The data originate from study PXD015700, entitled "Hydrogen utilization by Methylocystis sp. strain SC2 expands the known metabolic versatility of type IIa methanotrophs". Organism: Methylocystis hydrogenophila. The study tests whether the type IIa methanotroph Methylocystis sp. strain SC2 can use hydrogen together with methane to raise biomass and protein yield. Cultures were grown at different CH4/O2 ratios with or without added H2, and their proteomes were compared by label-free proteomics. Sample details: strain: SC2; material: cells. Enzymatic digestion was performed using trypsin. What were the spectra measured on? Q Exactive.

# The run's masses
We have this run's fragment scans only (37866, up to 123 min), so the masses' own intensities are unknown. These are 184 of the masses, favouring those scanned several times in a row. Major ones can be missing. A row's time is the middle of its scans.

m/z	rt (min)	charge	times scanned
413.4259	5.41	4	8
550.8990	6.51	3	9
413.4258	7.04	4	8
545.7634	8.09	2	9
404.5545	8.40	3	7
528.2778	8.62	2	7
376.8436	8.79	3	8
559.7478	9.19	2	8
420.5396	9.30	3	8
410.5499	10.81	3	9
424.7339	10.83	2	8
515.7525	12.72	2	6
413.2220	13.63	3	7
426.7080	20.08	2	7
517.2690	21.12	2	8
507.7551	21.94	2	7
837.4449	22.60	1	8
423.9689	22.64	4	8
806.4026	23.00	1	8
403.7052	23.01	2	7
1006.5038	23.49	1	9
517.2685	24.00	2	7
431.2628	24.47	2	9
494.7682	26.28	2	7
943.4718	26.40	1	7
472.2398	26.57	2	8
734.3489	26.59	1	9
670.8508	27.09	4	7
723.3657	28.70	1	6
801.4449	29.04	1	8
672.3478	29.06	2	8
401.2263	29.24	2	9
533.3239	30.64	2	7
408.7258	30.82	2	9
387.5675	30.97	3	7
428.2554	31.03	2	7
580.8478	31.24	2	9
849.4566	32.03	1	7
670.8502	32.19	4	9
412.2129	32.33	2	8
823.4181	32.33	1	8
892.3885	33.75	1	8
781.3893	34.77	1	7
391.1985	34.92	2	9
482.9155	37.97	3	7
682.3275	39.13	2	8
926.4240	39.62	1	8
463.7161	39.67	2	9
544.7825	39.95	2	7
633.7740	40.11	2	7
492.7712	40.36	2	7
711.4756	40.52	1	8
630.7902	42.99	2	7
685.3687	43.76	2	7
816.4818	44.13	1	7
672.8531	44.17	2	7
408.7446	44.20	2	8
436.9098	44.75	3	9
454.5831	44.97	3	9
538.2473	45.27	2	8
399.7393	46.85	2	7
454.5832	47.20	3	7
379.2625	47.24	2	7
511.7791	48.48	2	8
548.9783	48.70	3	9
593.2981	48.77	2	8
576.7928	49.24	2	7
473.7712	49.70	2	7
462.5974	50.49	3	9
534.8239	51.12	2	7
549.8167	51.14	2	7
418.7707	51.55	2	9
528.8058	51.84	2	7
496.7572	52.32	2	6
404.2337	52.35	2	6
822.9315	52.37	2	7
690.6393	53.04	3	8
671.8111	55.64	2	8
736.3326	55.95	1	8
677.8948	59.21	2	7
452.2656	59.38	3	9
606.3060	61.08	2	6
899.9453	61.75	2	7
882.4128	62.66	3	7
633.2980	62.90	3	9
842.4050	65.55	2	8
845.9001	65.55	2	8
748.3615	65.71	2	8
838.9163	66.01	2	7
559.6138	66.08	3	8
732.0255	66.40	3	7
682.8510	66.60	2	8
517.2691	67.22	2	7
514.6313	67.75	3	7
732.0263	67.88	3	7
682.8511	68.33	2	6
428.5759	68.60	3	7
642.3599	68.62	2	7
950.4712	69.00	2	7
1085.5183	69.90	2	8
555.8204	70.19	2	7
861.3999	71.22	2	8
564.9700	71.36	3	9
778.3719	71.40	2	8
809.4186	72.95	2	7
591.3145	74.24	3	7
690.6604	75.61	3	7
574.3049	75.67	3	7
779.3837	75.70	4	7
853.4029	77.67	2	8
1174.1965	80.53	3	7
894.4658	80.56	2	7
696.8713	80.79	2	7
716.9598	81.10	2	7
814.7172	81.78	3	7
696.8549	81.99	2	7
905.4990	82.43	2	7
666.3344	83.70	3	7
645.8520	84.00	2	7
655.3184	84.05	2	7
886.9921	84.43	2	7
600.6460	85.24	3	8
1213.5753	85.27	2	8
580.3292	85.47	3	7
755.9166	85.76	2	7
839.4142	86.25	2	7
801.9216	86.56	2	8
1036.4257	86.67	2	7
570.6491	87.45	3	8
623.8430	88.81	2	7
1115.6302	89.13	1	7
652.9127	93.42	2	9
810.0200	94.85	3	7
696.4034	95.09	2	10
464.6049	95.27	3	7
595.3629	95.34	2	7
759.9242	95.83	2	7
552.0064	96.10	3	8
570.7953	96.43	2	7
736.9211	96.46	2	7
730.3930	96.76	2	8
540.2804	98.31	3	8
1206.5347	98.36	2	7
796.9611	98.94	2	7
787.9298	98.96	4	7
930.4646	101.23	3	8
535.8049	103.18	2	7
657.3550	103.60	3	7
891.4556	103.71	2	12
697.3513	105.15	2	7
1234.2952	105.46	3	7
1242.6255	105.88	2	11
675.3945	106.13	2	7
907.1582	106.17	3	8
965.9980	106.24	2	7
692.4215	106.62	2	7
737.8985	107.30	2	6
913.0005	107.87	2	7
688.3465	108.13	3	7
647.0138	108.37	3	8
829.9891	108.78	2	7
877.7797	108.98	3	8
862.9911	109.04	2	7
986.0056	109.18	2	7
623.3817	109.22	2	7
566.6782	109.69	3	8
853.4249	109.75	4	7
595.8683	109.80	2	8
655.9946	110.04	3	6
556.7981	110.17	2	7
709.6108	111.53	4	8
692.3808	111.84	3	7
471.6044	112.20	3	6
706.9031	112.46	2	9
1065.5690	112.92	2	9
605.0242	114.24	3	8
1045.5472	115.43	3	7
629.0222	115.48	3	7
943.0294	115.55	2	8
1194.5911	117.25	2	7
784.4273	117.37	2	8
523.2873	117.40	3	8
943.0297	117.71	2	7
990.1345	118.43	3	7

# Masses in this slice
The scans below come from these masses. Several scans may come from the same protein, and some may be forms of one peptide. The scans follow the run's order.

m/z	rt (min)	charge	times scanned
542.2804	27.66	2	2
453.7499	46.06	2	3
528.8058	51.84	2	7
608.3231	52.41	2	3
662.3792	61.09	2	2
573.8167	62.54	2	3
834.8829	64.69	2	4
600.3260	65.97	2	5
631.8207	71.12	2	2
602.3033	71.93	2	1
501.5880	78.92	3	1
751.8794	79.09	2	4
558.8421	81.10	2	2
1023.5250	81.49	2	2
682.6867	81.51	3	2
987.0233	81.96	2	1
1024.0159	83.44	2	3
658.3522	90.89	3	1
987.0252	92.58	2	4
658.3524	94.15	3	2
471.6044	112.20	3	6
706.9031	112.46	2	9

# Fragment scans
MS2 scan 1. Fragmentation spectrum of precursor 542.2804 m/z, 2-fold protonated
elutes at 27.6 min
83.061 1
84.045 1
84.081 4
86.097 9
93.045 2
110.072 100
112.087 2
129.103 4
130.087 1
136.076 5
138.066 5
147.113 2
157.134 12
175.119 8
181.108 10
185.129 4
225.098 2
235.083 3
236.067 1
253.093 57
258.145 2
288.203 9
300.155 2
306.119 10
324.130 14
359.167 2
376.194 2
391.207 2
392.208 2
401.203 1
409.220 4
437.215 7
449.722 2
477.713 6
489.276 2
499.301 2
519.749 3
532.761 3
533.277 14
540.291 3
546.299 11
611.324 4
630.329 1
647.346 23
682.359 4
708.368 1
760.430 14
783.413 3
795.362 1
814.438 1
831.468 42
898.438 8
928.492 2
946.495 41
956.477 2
Potential peptides:
#1 HDALTGLSNR (confidence 99%)
Protein: GGDEF domain-containing protein (F7D13_15565, A0ABX6ELD5, Methylocystis rosea)
Marked peaks: 175.119 is y1, 376.194 is y3, 489.276 is y4, 546.299 is y5, 647.346 is y6, 760.430 is y7, 831.468 is y8, 946.495 is y9, 253.093 is b2, 324.130 is b3, 437.215 is b4, 708.368 is b7, 359.167 is y3-NH3, 814.438 is y8-NH3, 928.492 is y9-H2O, 235.083 is b2-H2O, 306.119 is b3-H2O, 225.098 is a2, 409.220 is a4, 533.277 is parent-H2O 2+, 157.134 is internal AL-CO, 185.129 is internal AL, 258.145 is internal GLS, 300.155 is internal DAL, 401.203 is internal DALT, 86.097 is Imm-L/I, 110.072 is Imm-H, 112.087 is Imm-R-NH3

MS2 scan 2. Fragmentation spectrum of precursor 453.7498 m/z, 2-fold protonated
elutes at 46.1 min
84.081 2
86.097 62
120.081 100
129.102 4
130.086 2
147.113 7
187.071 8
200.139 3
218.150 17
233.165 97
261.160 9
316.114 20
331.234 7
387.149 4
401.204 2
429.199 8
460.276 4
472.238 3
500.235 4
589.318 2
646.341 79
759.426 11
Potential peptides:
#1 FIGEEIAK (confidence 99%)
Protein: Chaperonin GroEL (groL, A0ABX6EJM1, Methylocystis rosea) (or a close relative)
Marked peaks: 147.113 is y1, 218.150 is y2, 331.234 is y3, 460.276 is y4, 589.318 is y5, 646.341 is y6, 759.426 is y7, 261.160 is b2, 129.102 is y1-H2O, 130.086 is y1-NH3, 200.139 is y2-H2O, 233.165 is a2, 187.071 is internal GE, 316.114 is internal GEE, 429.199 is internal IGEE, 84.081 is Imm-K-NH3, 86.097 is Imm-L/I, 120.081 is Imm-F

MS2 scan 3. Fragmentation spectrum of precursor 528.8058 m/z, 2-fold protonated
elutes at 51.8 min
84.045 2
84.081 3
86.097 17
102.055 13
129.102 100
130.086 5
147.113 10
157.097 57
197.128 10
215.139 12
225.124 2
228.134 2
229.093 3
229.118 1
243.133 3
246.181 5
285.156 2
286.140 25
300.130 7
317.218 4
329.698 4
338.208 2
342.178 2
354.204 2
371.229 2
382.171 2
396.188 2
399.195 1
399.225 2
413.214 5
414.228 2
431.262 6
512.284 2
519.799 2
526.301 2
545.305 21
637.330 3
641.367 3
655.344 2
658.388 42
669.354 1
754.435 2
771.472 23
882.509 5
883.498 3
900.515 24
Potential peptides:
#1 GVEILNNAVK (confidence 99%)
Protein: Chaperonin GroEL (groL, A0ABX6EJM1, Methylocystis rosea)
Marked peaks: 147.113 is y1, 246.181 is y2, 317.218 is y3, 431.262 is y4, 545.305 is y5, 658.388 is y6, 329.698 is y6 2+, 771.472 is y7, 900.515 is y8, 157.097 is b2, 286.140 is b3, 399.225 is b4, 130.086 is y1-NH3, 641.367 is y6-NH3, 882.509 is y8-H2O, 129.102 is a2, 371.229 is a4, 519.799 is parent-H2O 2+, 215.139 is internal EI-CO, 225.124 is internal EI-H2O, 228.134 is internal LN, 229.093 is internal NN, 229.118 is internal VE, 243.133 is internal EI, 285.156 is internal NAV, 300.130 is internal NNA, 342.178 is internal LNN, 413.214 is internal LNNA, 84.045 is Imm-E-H2O, 84.081 is Imm-K-NH3, 86.097 is Imm-L/I, 102.055 is Imm-E

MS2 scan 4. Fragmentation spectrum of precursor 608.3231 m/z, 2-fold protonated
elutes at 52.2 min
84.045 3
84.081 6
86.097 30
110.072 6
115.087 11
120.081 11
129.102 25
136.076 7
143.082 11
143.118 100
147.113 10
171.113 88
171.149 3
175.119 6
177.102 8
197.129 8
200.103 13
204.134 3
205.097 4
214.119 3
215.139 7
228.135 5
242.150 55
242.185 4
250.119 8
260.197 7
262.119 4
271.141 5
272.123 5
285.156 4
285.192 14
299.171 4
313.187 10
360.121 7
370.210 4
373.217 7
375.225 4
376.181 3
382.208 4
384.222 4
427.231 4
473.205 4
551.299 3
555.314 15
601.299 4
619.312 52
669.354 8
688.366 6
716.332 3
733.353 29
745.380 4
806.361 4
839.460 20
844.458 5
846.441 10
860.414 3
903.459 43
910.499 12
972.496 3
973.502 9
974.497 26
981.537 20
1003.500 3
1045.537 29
Potential peptides:
#1 AVAAGLNPM[Oxidation]DLK (confidence 99%)
Protein: Chaperonin GroEL (groL, A0ABX6EJM1, Methylocystis rosea)
Marked peaks: 147.113 is y1, 260.197 is y2, 375.225 is y3, 619.312 is y5, 733.353 is y6, 846.441 is y7, 903.459 is y8, 974.497 is y9, 1045.537 is y10, 171.113 is b2, 242.150 is b3, 313.187 is b4, 370.210 is b5, 129.102 is y1-H2O, 242.185 is y2-H2O, 555.314 is y5-CH4SO, 601.299 is y5-H2O, 669.354 is y6-CH4SO, 716.332 is y6-NH3, 839.460 is y8-CH4SO, 910.499 is y9-CH4SO, 981.537 is y10-CH4SO, 143.118 is a2, 285.192 is a4, 115.087 is internal AA-CO, 143.082 is internal AA, 200.103 is internal AAG, 228.135 is internal LN, 285.156 is internal GLN, 299.171 is internal VAAG, 360.121 is internal PM[Oxidation]D, 382.208 is internal GLNP, 473.205 is internal PM[Oxidation]DL, 84.081 is Imm-K-NH3, 86.097 is Imm-L/I

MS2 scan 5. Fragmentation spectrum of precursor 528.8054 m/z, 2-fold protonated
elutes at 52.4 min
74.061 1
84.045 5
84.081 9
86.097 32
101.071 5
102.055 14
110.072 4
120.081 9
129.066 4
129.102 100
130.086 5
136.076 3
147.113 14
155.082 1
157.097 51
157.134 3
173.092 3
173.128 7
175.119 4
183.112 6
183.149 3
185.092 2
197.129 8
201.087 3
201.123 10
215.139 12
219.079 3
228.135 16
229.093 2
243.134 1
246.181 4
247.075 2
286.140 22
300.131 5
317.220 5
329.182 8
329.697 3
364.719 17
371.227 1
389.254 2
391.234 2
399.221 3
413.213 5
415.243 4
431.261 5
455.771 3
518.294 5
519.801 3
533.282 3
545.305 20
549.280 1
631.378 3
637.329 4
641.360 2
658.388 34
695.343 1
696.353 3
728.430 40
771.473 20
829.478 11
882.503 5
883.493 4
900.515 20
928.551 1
Same precursor as scan 3. The peaks in common include scan 3's y2, y3, y4, y5, y6, y6 2+, y7 and y8.
Potential peptides:
#1 GVEILNNAVK (confidence 99%)
Protein: Chaperonin GroEL (groL, A0ABX6EJM1, Methylocystis rosea)
Marked peaks: 147.113 is y1, 246.181 is y2, 317.220 is y3, 431.261 is y4, 545.305 is y5, 658.388 is y6, 329.697 is y6 2+, 771.473 is y7, 900.515 is y8, 157.097 is b2, 286.140 is b3, 399.221 is b4, 130.086 is y1-NH3, 641.360 is y6-NH3, 882.503 is y8-H2O, 883.493 is y8-NH3, 129.102 is a2, 371.227 is a4, 519.801 is parent-H2O 2+, 215.139 is internal EI-CO, 228.135 is internal LN, 229.093 is internal NN, 243.134 is internal EI, 300.131 is internal NNA, 413.213 is internal LNNA, 84.045 is Imm-E-H2O, 84.081 is Imm-K-NH3, 86.097 is Imm-L/I, 102.055 is Imm-E

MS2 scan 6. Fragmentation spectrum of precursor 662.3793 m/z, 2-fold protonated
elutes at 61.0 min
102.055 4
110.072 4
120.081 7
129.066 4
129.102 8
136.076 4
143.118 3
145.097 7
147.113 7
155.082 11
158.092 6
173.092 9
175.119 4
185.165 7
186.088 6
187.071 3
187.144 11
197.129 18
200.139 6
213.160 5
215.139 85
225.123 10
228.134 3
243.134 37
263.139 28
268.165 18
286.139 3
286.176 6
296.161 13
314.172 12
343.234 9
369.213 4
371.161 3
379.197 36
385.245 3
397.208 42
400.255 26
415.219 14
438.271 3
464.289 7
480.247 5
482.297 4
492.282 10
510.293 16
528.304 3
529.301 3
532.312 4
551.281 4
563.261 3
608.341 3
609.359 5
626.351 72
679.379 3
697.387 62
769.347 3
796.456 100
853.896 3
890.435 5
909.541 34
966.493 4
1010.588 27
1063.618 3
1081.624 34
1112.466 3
Potential peptides:
#1 EIATIVAPEGPVK (confidence 99%)
Protein: SPOR domain-containing protein (F7D13_01265, A0ABX6EDM5, Methylocystis rosea)
Marked peaks: 147.113 is y1, 343.234 is y3, 400.255 is y4, 529.301 is y5, 626.351 is y6, 697.387 is y7, 796.456 is y8, 909.541 is y9, 1010.588 is y10, 1081.624 is y11, 243.134 is b2, 314.172 is b3, 415.219 is b4, 528.304 is b5, 129.102 is y1-H2O, 608.341 is y6-H2O, 679.379 is y7-H2O, 1063.618 is y11-H2O, 532.312 is y11-H2O 2+, 225.123 is b2-H2O, 296.161 is b3-H2O, 397.208 is b4-H2O, 510.293 is b5-H2O, 609.359 is b6-H2O, 102.055 is a1, 215.139 is a2, 286.176 is a3, 145.097 is internal AT-CO, 155.082 is internal GP, 173.092 is internal AT, 185.165 is internal IV-CO, 187.071 is internal EG, 197.129 is internal PV, 213.160 is internal IV, 268.165 is internal VAP, 385.245 is internal ATIV, 480.247 is internal PEGPV

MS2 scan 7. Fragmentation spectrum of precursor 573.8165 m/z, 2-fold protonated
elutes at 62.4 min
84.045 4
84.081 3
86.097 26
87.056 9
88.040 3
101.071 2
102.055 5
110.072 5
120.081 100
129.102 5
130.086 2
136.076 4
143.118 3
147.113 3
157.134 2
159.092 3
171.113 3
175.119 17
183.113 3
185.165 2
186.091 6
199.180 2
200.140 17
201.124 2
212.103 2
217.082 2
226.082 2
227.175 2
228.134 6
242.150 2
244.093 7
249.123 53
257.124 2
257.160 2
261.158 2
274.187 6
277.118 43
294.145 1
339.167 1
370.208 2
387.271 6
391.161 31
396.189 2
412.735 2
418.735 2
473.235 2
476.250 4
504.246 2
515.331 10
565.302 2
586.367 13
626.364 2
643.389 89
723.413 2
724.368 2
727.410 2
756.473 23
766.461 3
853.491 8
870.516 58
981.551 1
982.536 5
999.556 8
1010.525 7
Potential peptides:
#1 FENLGAQLVR (confidence 99%)
Protein: Chaperonin GroEL (groL, A0ABX6EJM1, Methylocystis rosea)
Marked peaks: 175.119 is y1, 274.187 is y2, 387.271 is y3, 515.331 is y4, 586.367 is y5, 643.389 is y6, 756.473 is y7, 870.516 is y8, 999.556 is y9, 277.118 is b2, 391.161 is b3, 504.246 is b4, 257.160 is y2-NH3, 626.364 is y6-NH3, 853.491 is y8-NH3, 981.551 is y9-H2O, 982.536 is y9-NH3, 249.123 is a2, 476.250 is a4, 565.302 is parent-NH3 2+, 143.118 is internal LG-CO, 171.113 is internal LG, 200.140 is internal NL-CO, 226.082 is internal EN-H2O, 228.134 is internal NL, 242.150 is internal QL, 244.093 is internal EN, 257.124 is internal GAQ, 370.208 is internal LGAQ, 84.045 is Imm-E-H2O, 86.097 is Imm-L/I, 87.056 is Imm-N, 101.071 is Imm-Q, 102.055 is Imm-E, 120.081 is Imm-F

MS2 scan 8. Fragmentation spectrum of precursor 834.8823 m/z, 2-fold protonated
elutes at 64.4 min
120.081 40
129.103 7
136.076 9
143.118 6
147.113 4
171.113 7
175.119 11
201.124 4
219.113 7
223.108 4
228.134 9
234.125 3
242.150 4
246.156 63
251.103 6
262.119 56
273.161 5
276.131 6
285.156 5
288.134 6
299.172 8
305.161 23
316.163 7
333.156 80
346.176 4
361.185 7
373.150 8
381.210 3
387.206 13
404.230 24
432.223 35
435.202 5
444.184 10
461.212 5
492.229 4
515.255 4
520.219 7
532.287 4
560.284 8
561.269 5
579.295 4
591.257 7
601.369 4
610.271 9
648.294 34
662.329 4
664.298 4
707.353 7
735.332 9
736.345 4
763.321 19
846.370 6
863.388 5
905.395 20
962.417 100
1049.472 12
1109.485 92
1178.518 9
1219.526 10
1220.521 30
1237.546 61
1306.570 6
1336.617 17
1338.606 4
Potential peptides:
#1 GGFAVQFGAADSEADAR (confidence 99%)
Protein: SPOR domain-containing protein (F7D13_01265, A0ABX6EDM5, Methylocystis rosea)
Marked peaks: 175.119 is y1, 246.156 is y2, 361.185 is y3, 561.269 is y5, 648.294 is y6, 763.321 is y7, 905.395 is y9, 962.417 is y10, 1109.485 is y11, 1336.617 is y13, 262.119 is b3, 333.156 is b4, 432.223 is b5, 560.284 is b6, 707.353 is b7, 1237.546 is b13, 610.271 is y12-H2O 2+, 1219.526 is b13-H2O, 1220.521 is b13-NH3, 234.125 is a3, 305.161 is a4, 404.230 is a5, 532.287 is a6, 143.118 is internal AV-CO, 171.113 is internal AV, 219.113 is internal FA, 228.134 is internal VQ, 299.172 is internal AVQ, 120.081 is Imm-F

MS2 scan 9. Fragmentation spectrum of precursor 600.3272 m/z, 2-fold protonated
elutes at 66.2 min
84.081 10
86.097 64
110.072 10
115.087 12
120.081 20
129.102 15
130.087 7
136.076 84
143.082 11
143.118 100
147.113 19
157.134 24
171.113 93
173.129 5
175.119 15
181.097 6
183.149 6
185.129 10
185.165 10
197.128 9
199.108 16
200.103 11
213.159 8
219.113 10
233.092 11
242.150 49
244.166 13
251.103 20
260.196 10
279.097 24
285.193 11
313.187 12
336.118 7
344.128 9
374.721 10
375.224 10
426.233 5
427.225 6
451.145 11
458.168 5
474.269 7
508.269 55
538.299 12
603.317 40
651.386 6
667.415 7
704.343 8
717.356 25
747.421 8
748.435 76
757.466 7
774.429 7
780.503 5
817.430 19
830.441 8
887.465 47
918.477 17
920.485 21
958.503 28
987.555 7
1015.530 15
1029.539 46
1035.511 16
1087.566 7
Against scan 4, the neutral mass is about 15.99 Da lighter. The peaks in common include that scan's b2, b3, b4, y1, y2 and y3. Shifted by that mass: scan 4's y5 to 603.317, y6 to 717.356, y7 to 830.441, y8 to 887.465, y9 to 958.503.
Potential peptides:
#1 AVAAGLNPMDLK (confidence 99%)
Protein: Chaperonin GroEL (groL, A0ABX6EJM1, Methylocystis rosea)
Marked peaks: 147.113 is y1, 260.196 is y2, 375.224 is y3, 603.317 is y5, 717.356 is y6, 830.441 is y7, 887.465 is y8, 958.503 is y9, 1029.539 is y10, 171.113 is b2, 242.150 is b3, 313.187 is b4, 129.102 is y1-H2O, 130.087 is y1-NH3, 143.118 is a2, 285.193 is a4, 115.087 is internal AA-CO, 143.082 is internal AA, 200.103 is internal AAG, 344.128 is internal PMD, 458.168 is internal NPMD, 84.081 is Imm-K-NH3, 86.097 is Imm-L/I

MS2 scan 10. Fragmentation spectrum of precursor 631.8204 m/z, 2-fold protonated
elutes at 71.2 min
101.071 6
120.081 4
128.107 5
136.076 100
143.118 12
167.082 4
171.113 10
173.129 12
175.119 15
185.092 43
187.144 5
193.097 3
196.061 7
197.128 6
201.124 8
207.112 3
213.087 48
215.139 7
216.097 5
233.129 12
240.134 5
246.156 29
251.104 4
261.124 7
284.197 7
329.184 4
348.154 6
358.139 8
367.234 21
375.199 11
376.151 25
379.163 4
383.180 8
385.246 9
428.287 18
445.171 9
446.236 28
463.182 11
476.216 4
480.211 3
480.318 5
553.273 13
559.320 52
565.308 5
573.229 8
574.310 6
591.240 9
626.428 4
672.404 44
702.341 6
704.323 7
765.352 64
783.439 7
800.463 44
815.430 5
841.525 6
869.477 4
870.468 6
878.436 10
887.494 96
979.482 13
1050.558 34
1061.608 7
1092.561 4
Potential peptides:
#1 DPYSQILAEAR (confidence 99%)
Protein: SPOR domain-containing protein (F7D13_01265, A0ABX6EDM5, Methylocystis rosea)
Marked peaks: 175.119 is y1, 246.156 is y2, 375.199 is y3, 446.236 is y4, 559.320 is y5, 672.404 is y6, 800.463 is y7, 887.494 is y8, 1050.558 is y9, 574.310 is y10 2+, 213.087 is b2, 376.151 is b3, 463.182 is b4, 591.240 is b5, 704.323 is b6, 783.439 is y7-NH3, 869.477 is y8-H2O, 870.468 is y8-NH3, 565.308 is y10-H2O 2+, 358.139 is b3-H2O, 445.171 is b4-H2O, 573.229 is b5-H2O, 185.092 is a2, 348.154 is a3, 216.097 is internal SQ, 233.129 is internal PY-CO, 251.104 is internal YS, 261.124 is internal PY, 329.184 is internal SQI, 379.163 is internal YSQ, 476.216 is internal PYSQ, 101.071 is Imm-Q, 136.076 is Imm-Y

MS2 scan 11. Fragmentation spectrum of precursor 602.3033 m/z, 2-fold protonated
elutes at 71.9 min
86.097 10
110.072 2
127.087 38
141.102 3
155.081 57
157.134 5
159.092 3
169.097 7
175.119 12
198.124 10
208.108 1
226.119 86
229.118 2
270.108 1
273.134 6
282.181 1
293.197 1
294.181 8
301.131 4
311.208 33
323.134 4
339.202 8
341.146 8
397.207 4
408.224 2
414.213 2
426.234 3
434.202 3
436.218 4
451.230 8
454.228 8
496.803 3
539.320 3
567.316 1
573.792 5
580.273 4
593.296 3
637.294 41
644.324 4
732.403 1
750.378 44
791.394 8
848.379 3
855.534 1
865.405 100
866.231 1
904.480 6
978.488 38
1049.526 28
Potential peptides:
#1 GPAIDLGEFER (confidence 99%)
Protein: SPOR domain-containing protein (F7D13_01265, A0ABX6EDM5, Methylocystis rosea)
Marked peaks: 175.119 is y1, 451.230 is y3, 580.273 is y4, 637.294 is y5, 750.378 is y6, 865.405 is y7, 978.488 is y8, 1049.526 is y9, 573.792 is y10 2+, 155.081 is b2, 226.119 is b3, 339.202 is b4, 454.228 is b5, 567.316 is b6, 434.202 is y3-NH3, 848.379 is y7-NH3, 208.108 is b3-H2O, 436.218 is b5-H2O, 127.087 is a2, 198.124 is a3, 311.208 is a4, 426.234 is a5, 539.320 is a6, 593.296 is parent-H2O 2+, 141.102 is internal PA-CO, 169.097 is internal PA, 229.118 is internal ID, 282.181 is internal PAI, 397.207 is internal PAID, 86.097 is Imm-L/I

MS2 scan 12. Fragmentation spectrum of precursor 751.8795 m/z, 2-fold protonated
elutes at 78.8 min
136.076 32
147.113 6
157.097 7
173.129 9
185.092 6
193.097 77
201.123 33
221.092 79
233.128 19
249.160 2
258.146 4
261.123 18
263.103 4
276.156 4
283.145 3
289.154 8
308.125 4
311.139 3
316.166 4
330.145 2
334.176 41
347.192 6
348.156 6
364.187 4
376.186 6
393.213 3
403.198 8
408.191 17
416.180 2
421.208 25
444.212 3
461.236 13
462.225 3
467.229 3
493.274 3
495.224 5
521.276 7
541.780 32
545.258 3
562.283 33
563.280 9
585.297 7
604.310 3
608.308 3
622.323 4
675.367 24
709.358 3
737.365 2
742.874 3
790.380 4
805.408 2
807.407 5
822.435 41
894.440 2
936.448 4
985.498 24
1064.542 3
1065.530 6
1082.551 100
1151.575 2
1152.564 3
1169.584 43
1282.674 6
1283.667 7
Potential peptides:
#1 GYLSPYFITNAEK (confidence 99%)
Protein: Chaperonin GroEL (groL, A0ABX6EJM1, Methylocystis rosea)
Marked peaks: 147.113 is y1, 276.156 is y2, 347.192 is y3, 461.236 is y4, 562.283 is y5, 675.367 is y6, 822.435 is y7, 985.498 is y8, 1082.551 is y9, 541.780 is y9 2+, 1169.584 is y10, 585.297 is y10 2+, 1282.674 is y11, 221.092 is b2, 334.176 is b3, 421.208 is b4, 258.146 is y2-H2O, 444.212 is y4-NH3, 545.258 is y5-NH3, 805.408 is y7-NH3, 1064.542 is y9-H2O, 1065.530 is y9-NH3, 1151.575 is y10-H2O, 1152.564 is y10-NH3, 316.166 is b3-H2O, 403.198 is b4-H2O, 193.097 is a2, 393.213 is a4, 742.874 is parent-H2O 2+, 157.097 is internal SP-CO, 173.129 is internal LS-CO, 185.092 is internal SP, 201.123 is internal LS, 233.128 is internal PY-CO, 261.123 is internal PY, 283.145 is internal YF-CO, 311.139 is internal YF, 330.145 is internal SPY-H2O, 348.156 is internal SPY, 364.187 is internal YLS, 408.191 is internal PYF, 416.180 is internal TNAE, 495.224 is internal SPYF, 521.276 is internal PYFI, 622.323 is internal PYFIT, 136.076 is Imm-Y, 1283.667 is y11 isotope

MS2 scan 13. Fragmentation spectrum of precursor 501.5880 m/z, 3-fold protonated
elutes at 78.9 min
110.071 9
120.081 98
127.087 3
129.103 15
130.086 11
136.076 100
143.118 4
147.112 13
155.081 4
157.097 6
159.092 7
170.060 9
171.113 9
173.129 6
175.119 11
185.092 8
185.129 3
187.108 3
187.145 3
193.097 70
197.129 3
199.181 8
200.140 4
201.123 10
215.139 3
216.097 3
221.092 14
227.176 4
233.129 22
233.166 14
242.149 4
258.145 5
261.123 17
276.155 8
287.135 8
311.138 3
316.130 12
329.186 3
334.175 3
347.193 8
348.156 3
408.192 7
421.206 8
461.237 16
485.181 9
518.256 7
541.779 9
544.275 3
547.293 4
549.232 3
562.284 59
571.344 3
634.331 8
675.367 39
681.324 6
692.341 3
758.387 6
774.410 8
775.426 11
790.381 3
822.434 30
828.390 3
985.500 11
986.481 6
The same neutral mass as scan 12, in a different charge state and at about the same time. Recurring here: scan 12's y2, y3, y4, y5, y6, y7, y8 and y9 2+.
Potential peptides:
#1 GYLSPYFITNAEK (confidence 99%)
Protein: Chaperonin GroEL (groL, A0ABX6EJM1, Methylocystis rosea)
Marked peaks: 147.112 is y1, 276.155 is y2, 347.193 is y3, 461.237 is y4, 562.284 is y5, 675.367 is y6, 822.434 is y7, 985.500 is y8, 541.779 is y9 2+, 221.092 is b2, 334.175 is b3, 421.206 is b4, 518.256 is b5, 681.324 is b6, 828.390 is b7, 129.103 is y1-H2O, 130.086 is y1-NH3, 258.145 is y2-H2O, 329.186 is y3-H2O, 544.275 is y5-H2O, 193.097 is a2, 157.097 is internal SP-CO, 173.129 is internal LS-CO, 185.092 is internal SP, 187.145 is internal IT-CO, 197.129 is internal IT-H2O, 201.123 is internal LS, 215.139 is internal IT, 216.097 is internal TN, 233.129 is internal PY-CO, 261.123 is internal PY, 287.135 is internal TNA, 311.138 is internal YF, 348.156 is internal SPY, 408.192 is internal PYF, 120.081 is Imm-F, 136.076 is Imm-Y

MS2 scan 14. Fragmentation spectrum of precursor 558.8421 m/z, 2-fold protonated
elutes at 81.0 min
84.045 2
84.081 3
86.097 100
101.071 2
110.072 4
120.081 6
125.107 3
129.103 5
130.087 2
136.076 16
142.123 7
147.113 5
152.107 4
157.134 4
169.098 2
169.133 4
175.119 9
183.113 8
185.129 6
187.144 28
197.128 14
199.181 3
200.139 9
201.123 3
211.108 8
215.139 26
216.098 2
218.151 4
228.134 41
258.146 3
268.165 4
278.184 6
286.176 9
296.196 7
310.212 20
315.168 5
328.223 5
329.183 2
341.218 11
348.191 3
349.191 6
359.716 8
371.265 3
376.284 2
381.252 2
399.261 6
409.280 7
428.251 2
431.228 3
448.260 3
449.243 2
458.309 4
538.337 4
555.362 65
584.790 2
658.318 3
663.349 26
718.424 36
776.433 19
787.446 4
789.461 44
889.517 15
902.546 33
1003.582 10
Potential peptides:
#1 LTLAYPAVLR (confidence 99%)
Protein: SH3 domain-containing protein (F7D13_12450, A0ABX6EJ15, Methylocystis rosea)
Marked peaks: 175.119 is y1, 458.309 is y4, 555.362 is y5, 278.184 is y5 2+, 718.424 is y6, 359.716 is y6 2+, 789.461 is y7, 902.546 is y8, 215.139 is b2, 328.223 is b3, 399.261 is b4, 538.337 is y5-NH3, 197.128 is b2-H2O, 310.212 is b3-H2O, 381.252 is b4-H2O, 187.144 is a2, 371.265 is a4, 157.134 is internal LA-CO, 169.098 is internal PA, 185.129 is internal LA, 268.165 is internal PAV, 286.176 is internal TLA, 348.191 is internal LAY, 431.228 is internal YPAV, 449.243 is internal TLAY, 86.097 is Imm-L/I, 136.076 is Imm-Y

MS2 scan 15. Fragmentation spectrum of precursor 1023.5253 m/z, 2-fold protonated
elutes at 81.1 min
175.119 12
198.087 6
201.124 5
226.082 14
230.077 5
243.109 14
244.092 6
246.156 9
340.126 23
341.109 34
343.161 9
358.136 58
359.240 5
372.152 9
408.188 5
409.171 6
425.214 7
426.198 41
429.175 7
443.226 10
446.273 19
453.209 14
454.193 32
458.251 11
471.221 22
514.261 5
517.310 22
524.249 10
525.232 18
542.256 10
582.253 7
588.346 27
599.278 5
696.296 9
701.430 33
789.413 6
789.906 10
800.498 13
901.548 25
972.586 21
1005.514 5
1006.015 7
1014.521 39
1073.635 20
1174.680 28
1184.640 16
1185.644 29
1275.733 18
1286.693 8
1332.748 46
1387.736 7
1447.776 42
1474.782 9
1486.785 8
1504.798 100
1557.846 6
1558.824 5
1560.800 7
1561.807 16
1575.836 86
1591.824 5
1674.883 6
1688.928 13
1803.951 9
Potential peptides:
#1 QNDLAGDGTTTATVLAASIAR (confidence 99%)
Protein: Chaperonin GroEL (groL, A0ABX6EJM1, Methylocystis rosea)
Marked peaks: 175.119 is y1, 246.156 is y2, 359.240 is y3, 446.273 is y4, 517.310 is y5, 588.346 is y6, 701.430 is y7, 800.498 is y8, 901.548 is y9, 972.586 is y10, 1073.635 is y11, 1174.680 is y12, 1275.733 is y13, 1332.748 is y14, 1447.776 is y15, 1504.798 is y16, 1575.836 is y17, 1688.928 is y18, 1803.951 is y19, 243.109 is b2, 358.136 is b3, 471.221 is b4, 542.256 is b5, 599.278 is b6, 1486.785 is y16-H2O, 226.082 is b2-NH3, 340.126 is b3-H2O, 341.109 is b3-NH3, 453.209 is b4-H2O, 454.193 is b4-NH3, 524.249 is b5-H2O, 525.232 is b5-NH3, 582.253 is b6-NH3, 696.296 is b7-H2O, 443.226 is a4, 514.261 is a5, 1014.521 is parent-H2O 2+, 201.124 is internal TV, 230.077 is internal ND, 244.092 is internal AGD, 343.161 is internal NDL

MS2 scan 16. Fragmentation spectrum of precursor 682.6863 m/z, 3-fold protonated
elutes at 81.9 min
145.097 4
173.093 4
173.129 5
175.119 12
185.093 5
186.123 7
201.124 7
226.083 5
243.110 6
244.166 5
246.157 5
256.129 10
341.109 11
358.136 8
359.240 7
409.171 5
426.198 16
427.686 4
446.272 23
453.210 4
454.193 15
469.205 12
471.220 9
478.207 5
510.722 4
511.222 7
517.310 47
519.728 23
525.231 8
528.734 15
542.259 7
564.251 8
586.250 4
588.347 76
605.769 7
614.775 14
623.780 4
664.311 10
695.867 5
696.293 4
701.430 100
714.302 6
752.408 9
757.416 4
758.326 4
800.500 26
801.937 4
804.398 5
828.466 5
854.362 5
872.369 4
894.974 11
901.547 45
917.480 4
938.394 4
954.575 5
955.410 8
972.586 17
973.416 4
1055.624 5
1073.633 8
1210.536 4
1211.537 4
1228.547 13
Same neutral mass as scan 15, in a different charge state. Recurring here: scan 15's y4, y5, y6, y7, y8, y9, y10 and y11.
Potential peptides:
#1 QNDLAGDGTTTATVLAASIAR (confidence 99%)
Protein: Chaperonin GroEL (groL, A0ABX6EJM1, Methylocystis rosea)
Marked peaks: 175.119 is y1, 246.157 is y2, 359.240 is y3, 446.272 is y4, 517.310 is y5, 588.347 is y6, 701.430 is y7, 800.500 is y8, 901.547 is y9, 972.586 is y10, 1073.633 is y11, 243.110 is b2, 358.136 is b3, 471.220 is b4, 542.259 is b5, 714.302 is b7, 872.369 is b9, 973.416 is b10, 954.575 is y10-H2O, 1055.624 is y11-H2O, 226.083 is b2-NH3, 341.109 is b3-NH3, 453.210 is b4-H2O, 454.193 is b4-NH3, 525.231 is b5-NH3, 696.293 is b7-H2O, 854.362 is b9-H2O, 955.410 is b10-H2O, 1228.547 is b13-H2O, 145.097 is internal TA-CO, 173.093 is internal TA, 173.129 is internal TV-CO, 201.124 is internal TV

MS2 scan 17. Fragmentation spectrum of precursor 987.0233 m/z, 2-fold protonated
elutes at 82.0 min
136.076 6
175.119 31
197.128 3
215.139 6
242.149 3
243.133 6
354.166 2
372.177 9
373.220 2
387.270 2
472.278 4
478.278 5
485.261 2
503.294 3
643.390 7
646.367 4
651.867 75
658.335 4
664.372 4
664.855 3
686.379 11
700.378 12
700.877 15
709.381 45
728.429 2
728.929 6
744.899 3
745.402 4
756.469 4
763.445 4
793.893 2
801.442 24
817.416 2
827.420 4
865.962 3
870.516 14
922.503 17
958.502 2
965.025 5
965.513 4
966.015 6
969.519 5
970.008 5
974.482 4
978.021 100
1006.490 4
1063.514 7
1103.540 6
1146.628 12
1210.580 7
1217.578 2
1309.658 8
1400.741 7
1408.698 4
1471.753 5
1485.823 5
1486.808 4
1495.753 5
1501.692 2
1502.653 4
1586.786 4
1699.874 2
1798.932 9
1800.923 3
Potential peptides: unidentified

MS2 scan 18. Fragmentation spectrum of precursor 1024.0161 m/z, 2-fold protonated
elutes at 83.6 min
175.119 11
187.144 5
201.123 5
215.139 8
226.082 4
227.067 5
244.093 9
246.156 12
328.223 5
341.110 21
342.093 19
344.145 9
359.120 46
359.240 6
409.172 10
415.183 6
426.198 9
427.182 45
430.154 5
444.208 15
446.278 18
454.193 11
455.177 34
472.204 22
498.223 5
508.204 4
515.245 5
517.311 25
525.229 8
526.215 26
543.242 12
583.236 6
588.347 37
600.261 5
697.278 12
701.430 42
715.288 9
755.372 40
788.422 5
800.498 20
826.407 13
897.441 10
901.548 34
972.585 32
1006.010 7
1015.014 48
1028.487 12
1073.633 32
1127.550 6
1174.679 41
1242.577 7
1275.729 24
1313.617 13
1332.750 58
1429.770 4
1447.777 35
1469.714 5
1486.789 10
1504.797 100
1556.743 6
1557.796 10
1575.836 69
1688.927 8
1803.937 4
Compared with scan 16, this peptide measures about 0.98 Da heavier. The peaks in common include scan 16's y3, y5, y6, y7, y8, y9, y10 and y11. Shifted by that mass: that scan's b2 to 244.093, b3 to 359.120, b4 to 472.204, b5 to 543.242, b7 to 715.288.
Potential peptides:
#1 QN[Deamidated]DLAGDGTTTATVLAASIAR (confidence 95%)
Protein: Chaperonin GroEL (groL, A0ABX6EJM1, Methylocystis rosea)
Marked peaks: 175.119 is y1, 246.156 is y2, 359.240 is y3, 517.311 is y5, 588.347 is y6, 701.430 is y7, 800.498 is y8, 901.548 is y9, 972.585 is y10, 1073.633 is y11, 1174.679 is y12, 1275.729 is y13, 1332.750 is y14, 1447.777 is y15, 1504.797 is y16, 1575.836 is y17, 788.422 is y17 2+, 1688.927 is y18, 1803.937 is y19, 244.093 is b2, 359.120 is b3, 472.204 is b4, 543.242 is b5, 600.261 is b6, 715.288 is b7, 1429.770 is y15-H2O, 1486.789 is y16-H2O, 226.082 is b2-H2O, 227.067 is b2-NH3, 341.110 is b3-H2O, 342.093 is b3-NH3, 454.193 is b4-H2O, 455.177 is b4-NH3, 525.229 is b5-H2O, 526.215 is b5-NH3, 583.236 is b6-NH3, 697.278 is b7-H2O, 444.208 is a4, 515.245 is a5, 1015.014 is parent-H2O 2+, 201.123 is internal TV, 344.145 is internal N[Deamidated]DL, 415.183 is internal N[Deamidated]DLA

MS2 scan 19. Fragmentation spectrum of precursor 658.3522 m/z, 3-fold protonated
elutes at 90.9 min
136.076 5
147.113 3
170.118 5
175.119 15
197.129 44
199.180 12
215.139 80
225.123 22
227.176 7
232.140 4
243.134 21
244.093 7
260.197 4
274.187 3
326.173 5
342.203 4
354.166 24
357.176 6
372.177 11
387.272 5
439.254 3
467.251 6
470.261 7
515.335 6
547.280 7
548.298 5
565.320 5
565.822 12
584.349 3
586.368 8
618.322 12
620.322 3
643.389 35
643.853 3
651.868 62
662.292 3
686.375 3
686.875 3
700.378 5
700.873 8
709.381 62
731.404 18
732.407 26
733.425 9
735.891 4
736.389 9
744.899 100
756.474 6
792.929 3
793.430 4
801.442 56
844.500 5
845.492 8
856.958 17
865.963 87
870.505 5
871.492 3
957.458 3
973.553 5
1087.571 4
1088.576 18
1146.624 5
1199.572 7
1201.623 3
Potential peptides: no reliable match

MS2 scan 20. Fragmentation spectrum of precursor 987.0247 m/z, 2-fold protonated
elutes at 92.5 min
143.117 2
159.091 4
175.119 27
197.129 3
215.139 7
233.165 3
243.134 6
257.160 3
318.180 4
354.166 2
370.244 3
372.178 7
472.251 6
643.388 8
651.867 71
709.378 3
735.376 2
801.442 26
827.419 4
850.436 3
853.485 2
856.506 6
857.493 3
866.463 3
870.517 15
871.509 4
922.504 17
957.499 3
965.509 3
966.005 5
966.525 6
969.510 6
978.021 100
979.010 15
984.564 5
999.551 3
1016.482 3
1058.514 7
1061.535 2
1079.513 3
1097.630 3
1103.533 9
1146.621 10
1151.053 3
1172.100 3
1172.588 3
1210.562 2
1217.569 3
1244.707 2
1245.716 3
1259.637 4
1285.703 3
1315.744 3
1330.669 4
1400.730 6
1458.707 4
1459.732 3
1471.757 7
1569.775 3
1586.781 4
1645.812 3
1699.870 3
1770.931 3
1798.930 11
Potential peptides: unknown

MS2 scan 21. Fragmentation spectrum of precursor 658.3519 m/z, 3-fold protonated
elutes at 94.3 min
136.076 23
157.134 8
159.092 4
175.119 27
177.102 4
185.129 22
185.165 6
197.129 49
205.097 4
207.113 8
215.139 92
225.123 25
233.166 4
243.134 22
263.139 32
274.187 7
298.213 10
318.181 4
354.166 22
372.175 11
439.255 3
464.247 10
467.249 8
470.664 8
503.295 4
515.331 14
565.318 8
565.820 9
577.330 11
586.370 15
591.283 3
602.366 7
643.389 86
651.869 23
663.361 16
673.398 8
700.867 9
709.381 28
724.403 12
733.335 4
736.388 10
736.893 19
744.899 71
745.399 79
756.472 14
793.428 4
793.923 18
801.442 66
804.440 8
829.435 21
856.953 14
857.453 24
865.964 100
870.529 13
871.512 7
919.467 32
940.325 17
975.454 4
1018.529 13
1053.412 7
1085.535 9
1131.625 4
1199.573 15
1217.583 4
Potential peptides: no peptide assigned

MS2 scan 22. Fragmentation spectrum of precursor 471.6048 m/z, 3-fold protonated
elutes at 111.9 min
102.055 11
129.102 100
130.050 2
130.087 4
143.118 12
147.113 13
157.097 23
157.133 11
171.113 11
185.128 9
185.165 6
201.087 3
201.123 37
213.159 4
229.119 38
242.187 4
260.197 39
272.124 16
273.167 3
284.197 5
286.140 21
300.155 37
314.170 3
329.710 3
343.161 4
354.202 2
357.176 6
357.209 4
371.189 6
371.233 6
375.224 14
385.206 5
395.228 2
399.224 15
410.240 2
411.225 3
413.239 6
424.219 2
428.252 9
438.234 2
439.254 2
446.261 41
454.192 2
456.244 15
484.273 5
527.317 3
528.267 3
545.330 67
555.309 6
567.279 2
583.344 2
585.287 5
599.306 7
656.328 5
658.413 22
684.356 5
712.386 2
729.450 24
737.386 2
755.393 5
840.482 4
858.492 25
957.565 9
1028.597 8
Potential peptides:
#1 GVDLAVEAIVADLK (confidence 99%)
Protein: a variant or close relative of Chaperonin GroEL (groL, A0ABX6EJM1, Methylocystis rosea)
Marked peaks: 147.113 is y1, 260.197 is y2, 375.224 is y3, 446.261 is y4, 545.330 is y5, 273.167 is y5 2+, 658.413 is y6, 329.710 is y6 2+, 729.450 is y7, 858.492 is y8, 957.565 is y9, 1028.597 is y10, 157.097 is b2, 272.124 is b3, 385.206 is b4, 456.244 is b5, 555.309 is b6, 684.356 is b7, 755.393 is b8, 130.087 is y1-NH3, 242.187 is y2-H2O, 357.209 is y3-H2O, 428.252 is y4-H2O, 527.317 is y5-H2O, 840.482 is y8-H2O, 438.234 is b5-H2O, 737.386 is b8-H2O, 129.102 is a2, 143.118 is internal AV-CO, 157.133 is internal LA-CO, 171.113 is internal AV, 185.128 is internal LA, 185.165 is internal IV-CO, 201.087 is internal EA, 201.123 is internal DL-CO, 213.159 is internal IV, 229.119 is internal DL, 284.197 is internal LAV, 286.140 is internal VAD, 300.155 is internal DLA, 314.170 is internal EAI, 371.189 is internal AVEA, 399.224 is internal VDLA, 413.239 is internal LAVE, 102.055 is Imm-E

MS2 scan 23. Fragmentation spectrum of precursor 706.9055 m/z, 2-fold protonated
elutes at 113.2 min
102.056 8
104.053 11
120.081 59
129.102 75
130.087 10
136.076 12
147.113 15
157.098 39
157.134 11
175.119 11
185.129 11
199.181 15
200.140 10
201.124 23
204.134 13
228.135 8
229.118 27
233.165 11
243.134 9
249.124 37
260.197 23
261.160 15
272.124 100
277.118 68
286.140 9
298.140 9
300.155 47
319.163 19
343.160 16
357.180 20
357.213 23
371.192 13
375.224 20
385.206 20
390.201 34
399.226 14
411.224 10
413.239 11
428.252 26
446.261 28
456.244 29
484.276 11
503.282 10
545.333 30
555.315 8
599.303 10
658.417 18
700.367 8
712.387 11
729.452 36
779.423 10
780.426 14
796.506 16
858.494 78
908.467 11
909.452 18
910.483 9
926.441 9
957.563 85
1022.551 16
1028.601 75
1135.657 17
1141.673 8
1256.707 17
The same neutral mass as scan 22, in a different charge state. Shared peaks include scan 22's y3, y4, y5, y6, y7, y8, y9 and y10.
Potential peptides:
#1 GVDLAVEAIVADLK (confidence 99%)
Protein: a variant or close relative of Chaperonin GroEL (groL, A0ABX6EJM1, Methylocystis rosea)
Marked peaks: 147.113 is y1, 260.197 is y2, 375.224 is y3, 446.261 is y4, 545.333 is y5, 658.417 is y6, 729.452 is y7, 858.494 is y8, 957.563 is y9, 1028.601 is y10, 1256.707 is y12, 157.098 is b2, 272.124 is b3, 385.206 is b4, 456.244 is b5, 555.315 is b6, 130.087 is y1-NH3, 357.213 is y3-H2O, 428.252 is y4-H2O, 129.102 is a2, 157.134 is internal LA-CO, 185.129 is internal LA, 201.124 is internal DL-CO, 229.118 is internal DL, 286.140 is internal VAD, 300.155 is internal DLA, 371.192 is internal AVEA, 399.226 is internal VDLA, 413.239 is internal LAVE, 102.056 is Imm-E

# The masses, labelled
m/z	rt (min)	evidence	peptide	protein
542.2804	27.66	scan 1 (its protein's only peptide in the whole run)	HDALTGLSNR	GGDEF domain-containing protein (A0ABX6ELD5) (rests on one peptide)
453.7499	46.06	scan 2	FIGEEIAK	groL (or a close relative)
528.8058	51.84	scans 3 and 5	GVEILNNAVK	groL
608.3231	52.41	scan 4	AVAAGLNPM[Oxidation]DLK	groL
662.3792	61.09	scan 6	EIATIVAPEGPVK	SPOR domain-containing protein (A0ABX6EDM5)
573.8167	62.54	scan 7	FENLGAQLVR	groL
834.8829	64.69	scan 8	GGFAVQFGAADSEADAR	SPOR domain-containing protein (A0ABX6EDM5)
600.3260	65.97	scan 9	AVAAGLNPMDLK	groL
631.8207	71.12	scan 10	DPYSQILAEAR	SPOR domain-containing protein (A0ABX6EDM5)
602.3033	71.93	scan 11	GPAIDLGEFER	SPOR domain-containing protein (A0ABX6EDM5)
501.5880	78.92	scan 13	GYLSPYFITNAEK	groL
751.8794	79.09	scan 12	GYLSPYFITNAEK	groL
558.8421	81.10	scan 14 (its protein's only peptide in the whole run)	LTLAYPAVLR	SH3 domain-containing protein (A0ABX6EJ15) (rests on one peptide)
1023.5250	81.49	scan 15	QNDLAGDGTTTATVLAASIAR	groL
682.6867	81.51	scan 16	QNDLAGDGTTTATVLAASIAR	groL
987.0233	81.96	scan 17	unlabelled	-
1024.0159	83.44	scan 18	QN[Deamidated]DLAGDGTTTATVLAASIAR	groL
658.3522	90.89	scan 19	unlabelled	-
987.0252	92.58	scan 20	unlabelled	-
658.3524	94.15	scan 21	unlabelled	-
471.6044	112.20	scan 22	GVDLAVEAIVADLK	a variant or close relative of groL
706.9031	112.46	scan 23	GVDLAVEAIVADLK	a variant or close relative of groL

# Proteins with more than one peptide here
- Scans 2, 3, 4, 5, 7, 9, 12, 13, 15, 16, 18, 22 and 23: 7 peptides of Chaperonin GroEL (groL, A0ABX6EJM1, Methylocystis rosea) or of its close relatives.
- Scans 6, 8, 10 and 11: 4 peptides of SPOR domain-containing protein (F7D13_01265, A0ABX6EDM5, Methylocystis rosea). These scans cover residues 8-18, 49-59, 188-200 and 358-374 of its 437 residues.